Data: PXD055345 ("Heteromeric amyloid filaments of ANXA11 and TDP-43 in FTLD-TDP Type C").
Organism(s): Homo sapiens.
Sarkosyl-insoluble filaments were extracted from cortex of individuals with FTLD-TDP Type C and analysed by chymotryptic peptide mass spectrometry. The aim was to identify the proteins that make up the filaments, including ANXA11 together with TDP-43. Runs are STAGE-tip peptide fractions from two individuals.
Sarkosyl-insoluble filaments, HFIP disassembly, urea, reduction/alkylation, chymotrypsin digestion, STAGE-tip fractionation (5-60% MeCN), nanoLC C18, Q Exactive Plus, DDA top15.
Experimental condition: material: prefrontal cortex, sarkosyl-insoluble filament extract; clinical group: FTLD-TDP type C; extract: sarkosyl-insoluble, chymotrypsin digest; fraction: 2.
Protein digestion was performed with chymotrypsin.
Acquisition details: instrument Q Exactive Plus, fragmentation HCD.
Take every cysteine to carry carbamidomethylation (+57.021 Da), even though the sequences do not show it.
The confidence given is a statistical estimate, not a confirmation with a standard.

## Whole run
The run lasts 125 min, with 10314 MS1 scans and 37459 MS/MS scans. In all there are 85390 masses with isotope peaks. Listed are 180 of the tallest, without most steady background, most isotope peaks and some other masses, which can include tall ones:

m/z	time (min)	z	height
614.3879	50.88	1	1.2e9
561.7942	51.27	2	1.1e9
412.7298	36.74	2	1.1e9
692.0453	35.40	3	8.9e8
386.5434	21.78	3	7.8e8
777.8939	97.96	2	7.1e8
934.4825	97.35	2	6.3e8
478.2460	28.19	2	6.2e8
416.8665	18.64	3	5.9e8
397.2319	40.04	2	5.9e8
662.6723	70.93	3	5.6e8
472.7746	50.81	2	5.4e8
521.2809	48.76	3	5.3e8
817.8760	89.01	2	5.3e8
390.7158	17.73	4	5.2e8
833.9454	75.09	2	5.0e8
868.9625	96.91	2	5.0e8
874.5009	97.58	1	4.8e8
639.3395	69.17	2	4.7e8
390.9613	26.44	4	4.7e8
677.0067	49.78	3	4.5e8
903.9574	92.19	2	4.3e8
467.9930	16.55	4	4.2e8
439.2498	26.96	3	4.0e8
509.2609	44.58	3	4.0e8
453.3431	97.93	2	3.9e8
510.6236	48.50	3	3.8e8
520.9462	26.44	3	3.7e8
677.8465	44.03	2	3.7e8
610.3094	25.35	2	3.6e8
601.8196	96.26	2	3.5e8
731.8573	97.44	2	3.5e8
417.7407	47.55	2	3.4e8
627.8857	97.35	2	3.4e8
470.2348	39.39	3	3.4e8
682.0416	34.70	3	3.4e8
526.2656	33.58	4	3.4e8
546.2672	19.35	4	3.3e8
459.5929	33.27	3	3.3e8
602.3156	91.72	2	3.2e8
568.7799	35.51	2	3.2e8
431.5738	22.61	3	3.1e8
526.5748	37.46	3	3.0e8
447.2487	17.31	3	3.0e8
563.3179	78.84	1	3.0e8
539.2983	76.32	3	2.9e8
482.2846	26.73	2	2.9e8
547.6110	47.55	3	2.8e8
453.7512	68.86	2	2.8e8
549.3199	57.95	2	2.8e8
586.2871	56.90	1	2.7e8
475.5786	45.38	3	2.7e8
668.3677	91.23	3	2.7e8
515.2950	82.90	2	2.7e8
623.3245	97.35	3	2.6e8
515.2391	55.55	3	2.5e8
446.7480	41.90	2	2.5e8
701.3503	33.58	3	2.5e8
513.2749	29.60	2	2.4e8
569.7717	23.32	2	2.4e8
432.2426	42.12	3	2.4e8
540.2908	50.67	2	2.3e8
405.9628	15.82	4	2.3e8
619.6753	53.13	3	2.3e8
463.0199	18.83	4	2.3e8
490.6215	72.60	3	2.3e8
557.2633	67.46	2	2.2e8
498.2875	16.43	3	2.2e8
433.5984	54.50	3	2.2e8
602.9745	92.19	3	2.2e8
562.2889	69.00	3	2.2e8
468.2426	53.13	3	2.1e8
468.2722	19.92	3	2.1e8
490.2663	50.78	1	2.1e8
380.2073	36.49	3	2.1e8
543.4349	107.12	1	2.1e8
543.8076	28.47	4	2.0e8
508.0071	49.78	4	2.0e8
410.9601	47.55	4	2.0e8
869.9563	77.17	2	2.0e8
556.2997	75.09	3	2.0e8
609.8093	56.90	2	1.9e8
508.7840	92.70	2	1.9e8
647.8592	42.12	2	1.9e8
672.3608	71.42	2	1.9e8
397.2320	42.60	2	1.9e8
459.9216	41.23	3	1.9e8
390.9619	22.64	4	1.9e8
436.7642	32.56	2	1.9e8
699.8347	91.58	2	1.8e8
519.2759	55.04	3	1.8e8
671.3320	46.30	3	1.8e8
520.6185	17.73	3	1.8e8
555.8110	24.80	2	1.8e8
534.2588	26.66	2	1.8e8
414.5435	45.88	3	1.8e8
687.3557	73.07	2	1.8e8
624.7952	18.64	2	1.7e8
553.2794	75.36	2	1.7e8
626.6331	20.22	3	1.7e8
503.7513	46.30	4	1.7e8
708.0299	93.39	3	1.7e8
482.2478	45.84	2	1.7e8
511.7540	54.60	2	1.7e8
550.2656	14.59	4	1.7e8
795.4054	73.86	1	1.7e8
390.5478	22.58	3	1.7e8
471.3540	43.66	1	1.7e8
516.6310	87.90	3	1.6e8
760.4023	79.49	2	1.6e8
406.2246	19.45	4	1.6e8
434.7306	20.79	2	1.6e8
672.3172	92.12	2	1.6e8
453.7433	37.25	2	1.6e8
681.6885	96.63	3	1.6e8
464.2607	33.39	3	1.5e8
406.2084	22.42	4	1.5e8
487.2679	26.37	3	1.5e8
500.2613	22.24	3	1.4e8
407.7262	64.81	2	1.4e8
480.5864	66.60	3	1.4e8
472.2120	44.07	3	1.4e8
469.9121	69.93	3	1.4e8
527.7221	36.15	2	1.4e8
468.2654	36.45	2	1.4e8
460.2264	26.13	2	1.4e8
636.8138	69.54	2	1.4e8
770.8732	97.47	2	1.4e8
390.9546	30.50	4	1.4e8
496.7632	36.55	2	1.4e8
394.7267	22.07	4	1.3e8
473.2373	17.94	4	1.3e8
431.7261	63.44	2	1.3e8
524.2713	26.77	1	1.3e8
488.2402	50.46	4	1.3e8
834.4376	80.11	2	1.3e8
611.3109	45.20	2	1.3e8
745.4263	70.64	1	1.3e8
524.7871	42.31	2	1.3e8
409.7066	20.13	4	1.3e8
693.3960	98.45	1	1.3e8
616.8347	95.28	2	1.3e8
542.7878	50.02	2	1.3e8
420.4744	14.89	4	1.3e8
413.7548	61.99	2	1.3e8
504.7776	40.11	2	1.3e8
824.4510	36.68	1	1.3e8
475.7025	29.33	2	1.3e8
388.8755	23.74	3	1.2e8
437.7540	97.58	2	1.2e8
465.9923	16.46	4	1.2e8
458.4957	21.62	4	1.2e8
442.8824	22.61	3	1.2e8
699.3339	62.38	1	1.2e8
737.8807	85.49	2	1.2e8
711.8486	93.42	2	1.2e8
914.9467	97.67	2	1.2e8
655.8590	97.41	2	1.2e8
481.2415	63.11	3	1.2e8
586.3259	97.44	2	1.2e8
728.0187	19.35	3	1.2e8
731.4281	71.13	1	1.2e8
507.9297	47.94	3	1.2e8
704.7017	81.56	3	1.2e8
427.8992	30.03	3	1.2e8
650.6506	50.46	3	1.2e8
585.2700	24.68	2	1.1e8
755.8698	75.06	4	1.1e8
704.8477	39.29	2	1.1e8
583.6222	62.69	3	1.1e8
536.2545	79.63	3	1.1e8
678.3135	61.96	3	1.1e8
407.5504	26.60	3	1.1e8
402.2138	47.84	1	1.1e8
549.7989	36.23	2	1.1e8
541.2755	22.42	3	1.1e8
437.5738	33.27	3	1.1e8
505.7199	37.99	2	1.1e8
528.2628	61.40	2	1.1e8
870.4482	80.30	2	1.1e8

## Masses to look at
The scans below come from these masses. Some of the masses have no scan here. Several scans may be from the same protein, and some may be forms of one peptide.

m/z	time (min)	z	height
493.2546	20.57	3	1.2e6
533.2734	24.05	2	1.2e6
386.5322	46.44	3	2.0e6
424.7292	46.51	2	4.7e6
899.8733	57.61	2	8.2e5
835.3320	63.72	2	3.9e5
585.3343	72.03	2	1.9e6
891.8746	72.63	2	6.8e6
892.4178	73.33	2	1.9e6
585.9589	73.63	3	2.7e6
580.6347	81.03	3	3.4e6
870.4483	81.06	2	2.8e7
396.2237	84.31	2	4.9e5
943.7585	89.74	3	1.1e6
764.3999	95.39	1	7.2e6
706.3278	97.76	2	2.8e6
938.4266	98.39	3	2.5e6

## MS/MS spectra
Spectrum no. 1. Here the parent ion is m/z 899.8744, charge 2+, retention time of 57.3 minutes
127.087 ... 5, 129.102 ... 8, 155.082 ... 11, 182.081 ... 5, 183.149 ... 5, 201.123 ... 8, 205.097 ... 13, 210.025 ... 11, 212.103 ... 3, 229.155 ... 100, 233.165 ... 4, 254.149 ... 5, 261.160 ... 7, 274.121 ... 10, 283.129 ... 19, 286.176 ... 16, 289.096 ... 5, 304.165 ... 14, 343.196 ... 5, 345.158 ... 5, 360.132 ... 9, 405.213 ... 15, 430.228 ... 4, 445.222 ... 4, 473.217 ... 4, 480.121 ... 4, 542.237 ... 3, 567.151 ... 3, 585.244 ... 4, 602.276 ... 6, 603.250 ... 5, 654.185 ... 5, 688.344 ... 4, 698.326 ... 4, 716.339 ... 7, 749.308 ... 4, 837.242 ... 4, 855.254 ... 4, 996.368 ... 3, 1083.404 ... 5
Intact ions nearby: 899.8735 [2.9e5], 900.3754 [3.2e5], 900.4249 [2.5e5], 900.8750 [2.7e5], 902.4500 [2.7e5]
Labelled peaks:
- 127.087: internal GP-CO
- 155.082: internal GP
- 212.103: internal GGP
- 229.155: y2
- 274.121: b2
- 286.176: y3
- 289.096: internal CAG
- 343.196: y4
- 345.158: b3
- 360.132: internal CAGA
- 430.228: y5
- 445.222: a5
- 473.217: b5
- 480.121: internal CM(+15.99)GD
- 542.237: b6-H2O
- 602.276: y7
- 688.344: a8
- 698.326: b8-H2O
- 716.339: b8
- 749.308: y8
- 996.368: y10
- 1083.404: y11
Matches: {"ICAGASGVSSCM(+15.99)GDSGGPL": "99%"}

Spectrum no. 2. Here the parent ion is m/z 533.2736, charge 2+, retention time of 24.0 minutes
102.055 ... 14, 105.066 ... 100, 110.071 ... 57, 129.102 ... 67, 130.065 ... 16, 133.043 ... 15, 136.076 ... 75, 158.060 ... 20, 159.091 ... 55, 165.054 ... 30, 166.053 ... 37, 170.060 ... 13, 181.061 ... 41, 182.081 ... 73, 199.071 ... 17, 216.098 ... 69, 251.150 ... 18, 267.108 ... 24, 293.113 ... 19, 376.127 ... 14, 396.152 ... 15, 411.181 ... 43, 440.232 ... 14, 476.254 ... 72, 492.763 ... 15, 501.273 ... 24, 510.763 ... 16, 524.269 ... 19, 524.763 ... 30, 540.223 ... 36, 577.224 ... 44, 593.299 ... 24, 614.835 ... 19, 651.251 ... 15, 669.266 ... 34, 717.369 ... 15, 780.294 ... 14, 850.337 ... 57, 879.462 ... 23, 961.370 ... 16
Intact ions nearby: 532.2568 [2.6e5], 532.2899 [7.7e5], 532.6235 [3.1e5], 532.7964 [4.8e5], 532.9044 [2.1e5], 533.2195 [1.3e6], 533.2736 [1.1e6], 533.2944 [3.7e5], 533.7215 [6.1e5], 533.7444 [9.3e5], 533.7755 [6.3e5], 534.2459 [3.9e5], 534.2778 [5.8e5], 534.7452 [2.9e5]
Labelled peaks:
- 102.055: y1-CH4SO
- 159.091: immonium W
- 166.053: y1
- 440.232: y8++
- 501.273: p-CH4SO++
- 524.269: p-H2O++
- 524.763: p-NH3++
- 593.299: y5
- 879.462: y8
Matches: {"WGTKIKDAM(+15.99)": "40%"}

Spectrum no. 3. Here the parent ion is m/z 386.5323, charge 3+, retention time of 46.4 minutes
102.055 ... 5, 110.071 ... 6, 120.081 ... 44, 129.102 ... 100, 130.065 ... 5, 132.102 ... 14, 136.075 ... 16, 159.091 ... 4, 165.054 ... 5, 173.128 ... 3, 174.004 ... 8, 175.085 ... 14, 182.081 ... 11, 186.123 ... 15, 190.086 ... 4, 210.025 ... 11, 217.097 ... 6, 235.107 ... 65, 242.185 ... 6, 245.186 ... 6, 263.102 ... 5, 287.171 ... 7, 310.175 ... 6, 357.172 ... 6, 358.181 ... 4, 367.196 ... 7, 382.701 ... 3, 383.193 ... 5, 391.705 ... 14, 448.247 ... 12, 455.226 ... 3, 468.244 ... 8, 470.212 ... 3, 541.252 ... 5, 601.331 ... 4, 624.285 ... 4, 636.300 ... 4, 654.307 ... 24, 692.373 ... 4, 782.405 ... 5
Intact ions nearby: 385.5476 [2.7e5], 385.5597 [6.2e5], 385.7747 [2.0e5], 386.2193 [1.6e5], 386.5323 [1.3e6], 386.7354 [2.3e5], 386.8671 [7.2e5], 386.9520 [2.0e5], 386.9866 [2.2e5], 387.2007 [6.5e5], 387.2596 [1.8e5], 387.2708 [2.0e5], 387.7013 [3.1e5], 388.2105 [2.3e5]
Labelled peaks:
- 102.055: immonium E
- 120.081: immonium F
- 136.075: immonium Y
- 182.081: y1
- 186.123: internal KG
- 235.107: a2
- 242.185: internal LK
- 263.102: b2
- 287.171: internal TGK
- 310.175: y2
- 367.196: y3
- 382.701: y7-H2O++
- 383.193: y7-NH3++
- 391.705: y7++
- 448.247: y8++
- 468.244: y4
- 636.300: y6-H2O
- 654.307: y6
- 782.405: y7
Matches: {"DFLKGETGKY": "99%"}

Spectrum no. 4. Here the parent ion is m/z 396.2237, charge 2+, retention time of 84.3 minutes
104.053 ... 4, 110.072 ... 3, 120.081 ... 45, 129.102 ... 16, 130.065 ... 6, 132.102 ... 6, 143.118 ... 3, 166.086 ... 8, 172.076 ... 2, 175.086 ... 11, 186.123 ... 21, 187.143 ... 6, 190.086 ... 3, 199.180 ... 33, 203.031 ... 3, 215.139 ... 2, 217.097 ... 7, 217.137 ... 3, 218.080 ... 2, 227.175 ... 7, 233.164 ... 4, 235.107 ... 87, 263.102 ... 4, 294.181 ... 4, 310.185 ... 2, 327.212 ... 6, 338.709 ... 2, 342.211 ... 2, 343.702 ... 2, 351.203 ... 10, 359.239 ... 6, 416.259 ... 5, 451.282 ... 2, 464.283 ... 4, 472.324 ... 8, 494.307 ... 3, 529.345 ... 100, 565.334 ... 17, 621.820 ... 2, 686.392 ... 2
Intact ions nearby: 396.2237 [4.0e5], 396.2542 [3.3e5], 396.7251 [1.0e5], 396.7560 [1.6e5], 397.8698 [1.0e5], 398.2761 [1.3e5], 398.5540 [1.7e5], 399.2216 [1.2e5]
Labelled peaks:
- 120.081: immonium F
- 132.102: y1
- 235.107: a2
- 263.102: b2
- 327.212: internal GLR
- 338.709: y6++
- 342.211: y3-NH3
- 359.239: y3
- 472.324: y4
- 529.345: y5
Matches: {"DFGLRAL": "90%"}

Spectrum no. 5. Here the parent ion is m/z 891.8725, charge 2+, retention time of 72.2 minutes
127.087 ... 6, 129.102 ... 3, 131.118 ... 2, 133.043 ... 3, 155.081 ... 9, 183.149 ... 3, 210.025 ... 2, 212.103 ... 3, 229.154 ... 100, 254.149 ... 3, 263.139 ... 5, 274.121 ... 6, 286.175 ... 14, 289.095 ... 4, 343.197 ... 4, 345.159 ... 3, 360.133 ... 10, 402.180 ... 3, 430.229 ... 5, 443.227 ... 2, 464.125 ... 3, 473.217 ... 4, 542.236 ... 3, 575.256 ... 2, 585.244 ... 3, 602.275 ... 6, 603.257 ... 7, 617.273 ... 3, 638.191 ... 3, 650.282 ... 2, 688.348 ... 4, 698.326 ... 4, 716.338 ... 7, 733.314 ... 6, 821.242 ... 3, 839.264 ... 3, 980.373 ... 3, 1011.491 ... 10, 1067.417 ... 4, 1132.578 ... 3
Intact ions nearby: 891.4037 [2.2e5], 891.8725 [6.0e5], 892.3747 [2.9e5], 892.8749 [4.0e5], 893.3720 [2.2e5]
Against scan 1, this peptide measures about 16.00 Da lighter. Shared peaks include scan 1's b3, b5, b8, y2, y3, y4, y5 and y7. Moved by the same mass: that scan's y8 to 733.314, y10 to 980.373, y11 to 1067.417.
Labelled peaks:
- 127.087: internal GP-CO
- 133.043: immonium C(cam)
- 155.081: internal GP
- 212.103: internal GGP
- 229.154: y2
- 274.121: b2
- 286.175: y3
- 289.095: internal CAG
- 343.197: y4
- 345.159: b3
- 360.133: internal CAGA
- 402.180: b4
- 430.229: y5
- 464.125: internal CMGD
- 473.217: b5
- 542.236: b6-H2O
- 602.275: y7
- 617.273: b7
- 698.326: b8-H2O
- 716.338: b8
- 733.314: y8
- 980.373: y10
- 1067.417: y11
Matches: {"ICAGASGVSSCMGDSGGPL": "99%"}

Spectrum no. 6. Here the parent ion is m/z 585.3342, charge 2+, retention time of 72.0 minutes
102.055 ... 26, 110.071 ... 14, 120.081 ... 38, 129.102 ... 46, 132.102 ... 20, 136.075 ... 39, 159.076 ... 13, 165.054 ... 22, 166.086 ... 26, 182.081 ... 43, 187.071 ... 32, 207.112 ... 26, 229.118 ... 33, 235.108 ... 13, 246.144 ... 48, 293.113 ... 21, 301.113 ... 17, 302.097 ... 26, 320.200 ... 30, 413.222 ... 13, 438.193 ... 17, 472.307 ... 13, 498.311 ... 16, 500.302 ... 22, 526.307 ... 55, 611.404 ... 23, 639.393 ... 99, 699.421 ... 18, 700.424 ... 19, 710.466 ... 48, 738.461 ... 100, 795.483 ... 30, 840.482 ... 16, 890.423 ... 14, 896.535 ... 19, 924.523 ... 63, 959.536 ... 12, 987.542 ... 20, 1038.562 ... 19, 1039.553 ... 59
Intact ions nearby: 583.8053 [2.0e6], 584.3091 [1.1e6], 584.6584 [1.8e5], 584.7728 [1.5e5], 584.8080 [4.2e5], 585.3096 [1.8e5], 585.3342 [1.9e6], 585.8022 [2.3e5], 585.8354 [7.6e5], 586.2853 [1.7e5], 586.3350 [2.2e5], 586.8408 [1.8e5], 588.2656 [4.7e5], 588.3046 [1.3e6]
Labelled peaks:
- 102.055: immonium E
- 132.102: y1
- 159.076: internal GE-CO
- 187.071: internal GE
- 229.118: y2-NH3
- 246.144: y2
- 301.113: internal GEN
- 320.200: b6++
- 413.222: b4
- 498.311: a5
- 526.307: b5
- 639.393: b6
- 710.466: a7
- 738.461: b7
- 795.483: b8
- 896.535: a9
- 924.523: b9
- 1038.562: b10
Matches: {"RAANILVGENL": "99%"}

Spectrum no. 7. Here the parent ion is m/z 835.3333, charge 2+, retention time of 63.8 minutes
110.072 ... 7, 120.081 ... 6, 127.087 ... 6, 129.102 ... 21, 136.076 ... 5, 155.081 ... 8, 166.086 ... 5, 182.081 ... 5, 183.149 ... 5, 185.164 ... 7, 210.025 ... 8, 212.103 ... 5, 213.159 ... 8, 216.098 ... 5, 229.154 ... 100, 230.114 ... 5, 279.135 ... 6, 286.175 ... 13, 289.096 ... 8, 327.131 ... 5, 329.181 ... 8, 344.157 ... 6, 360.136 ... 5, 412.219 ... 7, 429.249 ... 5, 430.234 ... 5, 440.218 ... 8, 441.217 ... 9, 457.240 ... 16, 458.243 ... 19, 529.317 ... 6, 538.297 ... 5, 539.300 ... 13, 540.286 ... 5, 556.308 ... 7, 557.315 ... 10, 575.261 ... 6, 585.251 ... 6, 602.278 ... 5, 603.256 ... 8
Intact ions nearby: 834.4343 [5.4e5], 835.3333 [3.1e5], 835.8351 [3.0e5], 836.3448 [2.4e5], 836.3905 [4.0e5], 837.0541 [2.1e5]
Relative to scan 5, this peptide measures about 113.08 Da lighter. The peaks in common include scan 5's y2, y3, y5 and y7. Moved by the same mass: scan 5's b4 to 289.096 (b3 here), b5 to 360.136 (b4 here), b8 to 603.256 (b7 here).
Labelled peaks:
- 212.103: internal GGP
- 216.098: internal GAS
- 229.154: y2
- 286.175: y3
- 289.096: b3
- 360.136: b4
- 412.219: y5-H2O
- 430.234: y5
- 575.261: a7
- 585.251: b7-H2O
- 602.278: y7
- 603.256: b7
Matches: {"CAGASGVSSCMGDSGGPL": "90%"}

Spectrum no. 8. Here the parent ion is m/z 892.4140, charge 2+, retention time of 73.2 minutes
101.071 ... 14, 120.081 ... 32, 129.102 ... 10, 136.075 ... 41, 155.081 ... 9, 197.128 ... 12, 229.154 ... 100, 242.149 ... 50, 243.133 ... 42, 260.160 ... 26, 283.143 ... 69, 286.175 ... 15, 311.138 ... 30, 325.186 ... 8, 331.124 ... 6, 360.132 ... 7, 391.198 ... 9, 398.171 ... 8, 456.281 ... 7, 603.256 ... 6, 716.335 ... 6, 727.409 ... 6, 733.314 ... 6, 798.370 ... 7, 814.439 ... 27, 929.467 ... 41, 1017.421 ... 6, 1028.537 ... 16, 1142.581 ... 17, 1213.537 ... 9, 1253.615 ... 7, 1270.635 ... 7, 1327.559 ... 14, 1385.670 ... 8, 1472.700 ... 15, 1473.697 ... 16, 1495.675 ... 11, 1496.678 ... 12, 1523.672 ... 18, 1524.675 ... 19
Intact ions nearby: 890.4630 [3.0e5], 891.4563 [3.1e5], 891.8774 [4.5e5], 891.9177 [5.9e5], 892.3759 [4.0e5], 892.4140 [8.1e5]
Labelled peaks:
- 101.071: immonium Q
- 120.081: immonium F
- 136.075: immonium Y
- 197.128: internal PV
- 242.149: y2-H2O
- 243.133: y2-NH3
- 260.160: y2
- 283.143: a2
- 311.138: b2
- 325.186: internal PVQ
- 331.124: internal SDQ
- 398.171: b3
- 456.281: y4
- 727.409: y6
- 814.439: y7
- 929.467: y8
- 1028.537: y9
- 1142.581: y10
- 1253.615: y11-NH3
- 1270.635: y11
- 1327.559: b11
- 1385.670: y12
- 1472.700: y13
- 1473.697: y13 M+1
- 1495.675: a13
- 1496.678: a13 M+1
- 1523.672: b13
- 1524.675: b13 M+1
Matches: {"FYSDQNVDSRDPVQL selected as M+1": "90%"}

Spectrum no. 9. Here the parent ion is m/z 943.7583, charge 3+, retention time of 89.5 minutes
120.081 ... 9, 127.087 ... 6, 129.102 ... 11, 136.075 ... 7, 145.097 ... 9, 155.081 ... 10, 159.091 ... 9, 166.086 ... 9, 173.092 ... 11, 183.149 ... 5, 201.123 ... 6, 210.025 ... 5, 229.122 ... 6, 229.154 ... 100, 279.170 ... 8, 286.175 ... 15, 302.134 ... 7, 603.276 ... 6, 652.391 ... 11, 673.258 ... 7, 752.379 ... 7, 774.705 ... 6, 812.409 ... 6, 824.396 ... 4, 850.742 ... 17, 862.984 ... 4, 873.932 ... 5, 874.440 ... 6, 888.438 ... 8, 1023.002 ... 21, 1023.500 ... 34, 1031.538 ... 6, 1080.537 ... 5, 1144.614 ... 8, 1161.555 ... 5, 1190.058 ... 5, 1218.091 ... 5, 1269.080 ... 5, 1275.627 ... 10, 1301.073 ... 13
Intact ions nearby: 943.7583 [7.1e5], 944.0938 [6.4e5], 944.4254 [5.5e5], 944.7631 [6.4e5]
Labelled peaks:
- 159.091: immonium W
- 229.154: y2
- 286.175: y3
- 752.379: b14++
- 824.396: b16++
- 873.932: b17++
- 874.440: b17++ M+1
- 1031.538: b9
- 1144.614: b10
- 1301.073: b26++
Matches: {"WGTKIKDAMICAGASGVSSCM(+15.99)GDSGGPL": "90%"}

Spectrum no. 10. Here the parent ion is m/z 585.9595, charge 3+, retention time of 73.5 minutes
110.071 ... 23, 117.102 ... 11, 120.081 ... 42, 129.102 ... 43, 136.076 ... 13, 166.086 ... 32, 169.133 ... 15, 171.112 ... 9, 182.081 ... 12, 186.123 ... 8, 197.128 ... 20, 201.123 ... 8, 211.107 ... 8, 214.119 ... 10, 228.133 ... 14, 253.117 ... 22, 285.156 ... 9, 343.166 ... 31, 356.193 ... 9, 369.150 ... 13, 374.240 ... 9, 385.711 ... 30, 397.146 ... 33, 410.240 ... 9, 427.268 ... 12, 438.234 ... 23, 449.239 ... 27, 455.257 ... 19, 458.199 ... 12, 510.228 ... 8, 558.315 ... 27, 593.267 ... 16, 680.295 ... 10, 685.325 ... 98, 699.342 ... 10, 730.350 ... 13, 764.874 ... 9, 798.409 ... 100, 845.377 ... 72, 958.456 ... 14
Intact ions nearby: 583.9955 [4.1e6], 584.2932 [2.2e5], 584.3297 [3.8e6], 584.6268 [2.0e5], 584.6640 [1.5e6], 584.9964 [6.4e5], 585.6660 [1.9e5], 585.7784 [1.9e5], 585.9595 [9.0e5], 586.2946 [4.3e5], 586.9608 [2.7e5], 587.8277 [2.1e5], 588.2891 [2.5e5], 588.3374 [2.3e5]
Labelled peaks:
- 110.071: immonium H
- 120.081: immonium F
- 166.086: y1
- 169.133: internal PV-CO
- 197.128: internal PV
- 211.107: b2-NH3
- 228.133: b2
- 253.117: y2
- 343.166: b6++
- 397.146: internal N(+0.98)GSH
- 449.239: y4
- 458.199: internal ARDD
- 685.325: b6
- 730.350: y7
- 764.874: y14++
- 798.409: b7
- 845.377: y8
- 958.456: y9
Matches: {"VQARDDILN(+0.98)GSHPVSF": "99%"}

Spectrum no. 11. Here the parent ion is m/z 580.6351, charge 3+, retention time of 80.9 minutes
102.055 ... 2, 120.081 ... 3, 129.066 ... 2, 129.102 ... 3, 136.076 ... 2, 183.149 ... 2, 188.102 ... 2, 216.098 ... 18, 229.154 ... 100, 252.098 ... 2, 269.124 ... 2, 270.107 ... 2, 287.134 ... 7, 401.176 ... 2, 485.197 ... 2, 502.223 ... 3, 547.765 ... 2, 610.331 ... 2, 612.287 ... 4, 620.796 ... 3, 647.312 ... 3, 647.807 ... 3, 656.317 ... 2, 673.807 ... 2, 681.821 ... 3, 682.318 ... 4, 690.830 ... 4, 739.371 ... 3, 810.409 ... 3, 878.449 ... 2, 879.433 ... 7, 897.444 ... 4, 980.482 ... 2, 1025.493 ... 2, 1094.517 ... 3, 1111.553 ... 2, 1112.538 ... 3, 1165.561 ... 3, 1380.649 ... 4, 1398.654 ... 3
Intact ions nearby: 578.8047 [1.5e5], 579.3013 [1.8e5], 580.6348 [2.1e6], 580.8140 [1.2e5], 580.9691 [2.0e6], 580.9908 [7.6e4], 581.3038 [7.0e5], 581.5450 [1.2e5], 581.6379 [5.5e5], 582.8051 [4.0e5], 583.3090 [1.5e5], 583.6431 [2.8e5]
Labelled peaks:
- 188.102: a2
- 216.098: b2
- 229.154: y2
- 269.124: b3-H2O
- 270.107: b3-NH3
- 287.134: b3
- 401.176: b4
- 485.197: b5-NH3
- 502.223: b5
- 547.765: b10-H2O++
- 612.287: b11-NH3++
- 620.796: b11++
- 647.312: b12-H2O++
- 647.807: b12-NH3++
- 656.317: b12++
- 690.830: b13-H2O++
- 739.371: internal PDRLQ(+0.98)Q
- 1094.517: b10-H2O
- 1112.538: b10
- 1380.649: b13-H2O
- 1398.654: b13
Matches: {"TNANTPDRLQ(+0.98)QASLPL": "50%", "TNANTPDRLQQ(+0.98)ASLPL": "40%"}
Localization is not certain.

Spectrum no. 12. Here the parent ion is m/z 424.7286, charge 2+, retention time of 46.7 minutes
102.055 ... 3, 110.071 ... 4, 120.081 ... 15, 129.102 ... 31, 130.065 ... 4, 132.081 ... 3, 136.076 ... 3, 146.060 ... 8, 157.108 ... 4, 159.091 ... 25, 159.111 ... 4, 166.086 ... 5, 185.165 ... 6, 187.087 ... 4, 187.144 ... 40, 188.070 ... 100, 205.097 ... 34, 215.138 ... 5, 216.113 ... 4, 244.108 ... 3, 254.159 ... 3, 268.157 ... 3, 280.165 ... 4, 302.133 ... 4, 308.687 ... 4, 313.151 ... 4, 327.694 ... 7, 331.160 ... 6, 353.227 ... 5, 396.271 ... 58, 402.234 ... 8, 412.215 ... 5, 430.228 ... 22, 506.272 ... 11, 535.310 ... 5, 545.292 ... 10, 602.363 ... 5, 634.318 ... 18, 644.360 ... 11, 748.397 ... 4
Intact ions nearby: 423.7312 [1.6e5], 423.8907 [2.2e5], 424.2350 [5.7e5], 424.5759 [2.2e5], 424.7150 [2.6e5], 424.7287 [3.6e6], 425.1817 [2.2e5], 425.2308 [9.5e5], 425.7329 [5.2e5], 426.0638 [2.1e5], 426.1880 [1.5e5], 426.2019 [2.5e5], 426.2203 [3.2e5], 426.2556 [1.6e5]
Labelled peaks:
- 159.091: immonium W
- 187.087: y1-H2O
- 187.144: a2
- 205.097: y1
- 215.138: b2
- 302.133: internal SDV
- 313.151: internal KSD-H2O
- 331.160: internal KSD
- 430.228: internal KSDV
- 545.292: b5
- 634.318: y5
- 644.360: b6
Matches: {"TIKSDVW": "40%"}

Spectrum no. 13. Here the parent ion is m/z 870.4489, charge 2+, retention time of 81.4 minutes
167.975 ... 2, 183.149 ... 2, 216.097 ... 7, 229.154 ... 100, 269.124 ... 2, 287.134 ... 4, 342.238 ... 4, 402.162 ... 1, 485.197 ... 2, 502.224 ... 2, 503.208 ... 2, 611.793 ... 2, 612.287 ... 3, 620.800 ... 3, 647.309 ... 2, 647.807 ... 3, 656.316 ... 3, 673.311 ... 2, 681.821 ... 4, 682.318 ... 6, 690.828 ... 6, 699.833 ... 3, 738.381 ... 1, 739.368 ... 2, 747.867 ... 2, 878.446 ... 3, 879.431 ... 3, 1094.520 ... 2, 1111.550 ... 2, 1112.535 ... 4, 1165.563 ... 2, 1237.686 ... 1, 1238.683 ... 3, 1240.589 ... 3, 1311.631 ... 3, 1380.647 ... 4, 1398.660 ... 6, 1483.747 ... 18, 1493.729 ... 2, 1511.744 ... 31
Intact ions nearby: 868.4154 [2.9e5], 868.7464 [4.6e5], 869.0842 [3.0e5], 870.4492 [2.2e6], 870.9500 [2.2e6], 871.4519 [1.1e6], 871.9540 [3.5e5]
Labelled peaks:
- 216.097: b2
- 229.154: y2
- 269.124: b3-H2O
- 287.134: b3
- 342.238: y3
- 402.162: b4
- 485.197: b5-H2O
- 503.208: b5
- 611.793: b11-H2O++
- 612.287: b11-NH3++
- 620.800: b11++
- 647.309: b12-H2O++
- 647.807: b12-NH3++
- 656.316: b12++
- 690.828: b13-H2O++
- 699.833: b13++
- 747.867: b14-NH3++
- 1094.520: b10-H2O
- 1112.535: b10
- 1237.686: y11
- 1240.589: b11
- 1311.631: b12
- 1380.647: b13-H2O
- 1398.660: b13
- 1483.747: a14
- 1493.729: b14-H2O
- 1511.744: b14
Matches: {"TNAN(+0.98)TPDRLQQASLPL": "90%"}

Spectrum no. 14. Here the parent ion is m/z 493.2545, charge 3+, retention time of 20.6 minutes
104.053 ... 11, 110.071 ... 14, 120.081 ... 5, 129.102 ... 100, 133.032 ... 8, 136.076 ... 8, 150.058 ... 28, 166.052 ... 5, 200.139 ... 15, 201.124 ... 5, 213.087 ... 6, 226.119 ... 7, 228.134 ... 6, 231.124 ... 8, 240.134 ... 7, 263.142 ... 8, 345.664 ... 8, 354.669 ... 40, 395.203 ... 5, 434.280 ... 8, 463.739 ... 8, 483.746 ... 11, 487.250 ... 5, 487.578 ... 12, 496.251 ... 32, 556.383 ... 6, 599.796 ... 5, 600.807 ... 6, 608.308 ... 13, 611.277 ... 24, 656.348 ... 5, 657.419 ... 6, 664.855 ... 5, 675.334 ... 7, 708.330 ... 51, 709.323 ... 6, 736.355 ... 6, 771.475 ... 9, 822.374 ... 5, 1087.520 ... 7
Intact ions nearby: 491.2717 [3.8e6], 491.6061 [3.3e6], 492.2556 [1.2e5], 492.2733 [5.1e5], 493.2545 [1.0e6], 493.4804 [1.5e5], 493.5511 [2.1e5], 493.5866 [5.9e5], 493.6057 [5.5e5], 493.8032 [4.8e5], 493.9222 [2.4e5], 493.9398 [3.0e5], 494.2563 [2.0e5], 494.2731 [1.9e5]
Labelled peaks:
- 104.053: immonium M
- 150.058: y1
- 226.119: b2-NH3
- 263.142: y2
- 487.250: p-H2O+++
- 487.578: p-NH3+++
- 599.796: b10-NH3++
- 608.308: b10++
- 656.348: b11-NH3++
- 664.855: b11++
- 675.334: y11++
- 736.355: y6
- 1087.520: b9
Matches: {"KNIEKECNAKIM": "90%"}

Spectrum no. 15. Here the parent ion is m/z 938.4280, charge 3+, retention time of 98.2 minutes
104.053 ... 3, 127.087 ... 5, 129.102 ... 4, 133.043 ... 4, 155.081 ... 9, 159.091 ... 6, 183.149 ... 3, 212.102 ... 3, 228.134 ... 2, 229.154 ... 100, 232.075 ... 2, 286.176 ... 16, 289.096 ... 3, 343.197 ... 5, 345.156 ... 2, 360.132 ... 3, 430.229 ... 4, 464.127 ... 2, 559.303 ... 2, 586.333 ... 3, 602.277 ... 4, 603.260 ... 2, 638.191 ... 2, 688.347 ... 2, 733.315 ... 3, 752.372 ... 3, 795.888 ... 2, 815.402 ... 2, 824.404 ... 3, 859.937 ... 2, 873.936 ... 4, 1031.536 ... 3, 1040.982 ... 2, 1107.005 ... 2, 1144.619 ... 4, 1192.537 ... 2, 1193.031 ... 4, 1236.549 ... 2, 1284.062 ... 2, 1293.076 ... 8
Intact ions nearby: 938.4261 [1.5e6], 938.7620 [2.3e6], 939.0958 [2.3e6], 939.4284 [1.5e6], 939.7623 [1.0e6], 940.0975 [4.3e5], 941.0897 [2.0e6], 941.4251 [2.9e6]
Relative to scan 9, the neutral mass is about 15.99 Da lighter. The peaks in common include scan 9's b9, b10, b14++, b16++, b17++, y2 and y3. Moved by the same mass, divided by the ion's charge: scan 9's b26++ to 1293.076.
Labelled peaks:
- 104.053: immonium M
- 127.087: internal GP-CO
- 133.043: immonium C(cam)
- 155.081: internal GP
- 159.091: immonium W
- 212.102: internal GGP
- 229.154: y2
- 232.075: internal CA
- 286.176: y3
- 289.096: internal CAG
- 343.197: y4
- 345.156: b3
- 360.132: internal CAGA
- 430.229: y5
- 464.127: internal CMGD
- 586.333: b5
- 602.277: y7
- 688.347: b12++
- 733.315: y8
- 752.372: b14++
- 795.888: b15++
- 815.402: b16-H2O++
- 824.404: b16++
- 873.936: b17++
- 1031.536: b9
- 1040.982: b20++
- 1144.619: b10
- 1192.537: b23++
- 1193.031: b23++ M+1
- 1284.062: b26-H2O++
- 1293.076: b26++
Matches: {"WGTKIKDAMICAGASGVSSCMGDSGGPL": "99%"}

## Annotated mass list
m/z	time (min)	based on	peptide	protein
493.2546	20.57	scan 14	KNIEKECNAKIM	SF1
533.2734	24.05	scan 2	WGTKIKDAM(+15.99) (only a guess)	Chymotrypsinogen A (P00766) of Bos taurus, a contaminant, if the peptide is right
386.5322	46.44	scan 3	DFLKGETGKY	SRC
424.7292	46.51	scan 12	TIKSDVW (only a guess)	SRC (or a close relative), if the peptide is right
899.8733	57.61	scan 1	ICAGASGVSSCM(+15.99)GDSGGPL	Chymotrypsinogen A (P00766) of Bos taurus (or a close relative), a contaminant
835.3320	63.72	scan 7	CAGASGVSSCMGDSGGPL	Chymotrypsinogen A (P00766) of Bos taurus (or a close relative), a contaminant
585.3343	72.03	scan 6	RAANILVGENL	SRC (or a close relative)
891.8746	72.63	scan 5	ICAGASGVSSCMGDSGGPL	Chymotrypsinogen A (P00766) of Bos taurus (or a close relative), a contaminant
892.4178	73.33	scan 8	FYSDQNVDSRDPVQL selected as M+1	TLN1 (or a close relative)
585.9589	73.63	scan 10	VQARDDILN(+0.98)GSHPVSF	TLN1 (or a close relative)
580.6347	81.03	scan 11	TNANTPDRLQ(+0.98)QASLPL (site uncertain)	Chymotrypsinogen A (P00766) of Bos taurus, a contaminant
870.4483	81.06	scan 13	TNAN(+0.98)TPDRLQQASLPL	Chymotrypsinogen A (P00766) of Bos taurus, a contaminant
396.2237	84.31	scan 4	DFGLRAL	DYNC1H1 (or a close relative)
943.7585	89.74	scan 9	WGTKIKDAMICAGASGVSSCM(+15.99)GDSGGPL	Chymotrypsinogen A (P00766) of Bos taurus, a contaminant
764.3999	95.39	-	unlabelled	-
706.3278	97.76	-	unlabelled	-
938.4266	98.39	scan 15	WGTKIKDAMICAGASGVSSCMGDSGGPL	Chymotrypsinogen A (P00766) of Bos taurus, a contaminant

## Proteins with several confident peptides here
- Scans 1, 5, 7, 9, 11, 13 and 15: 4 peptides of Chymotrypsinogen A (P00766, Bos taurus), a common contaminant. These scans cover residues 147-162 and 172-199 of its 245 residues. 2 of the peptides could also come from a close relative. Scan 2 may belong here too.
- Scans 3 and 6: 2 peptides of Proto-oncogene tyrosine-protein kinase Src (SRC, P12931). These scans cover residues 351-360 and 391-401 of its 536 residues. 1 of the peptides could also come from a close relative. Scan 12 may belong here too.
- Scans 8 and 10: 2 peptides of Talin-1 (TLN1, Q9Y490). These scans cover residues 198-212 and 217-232 of its 2541 residues. Each could also come from a close relative.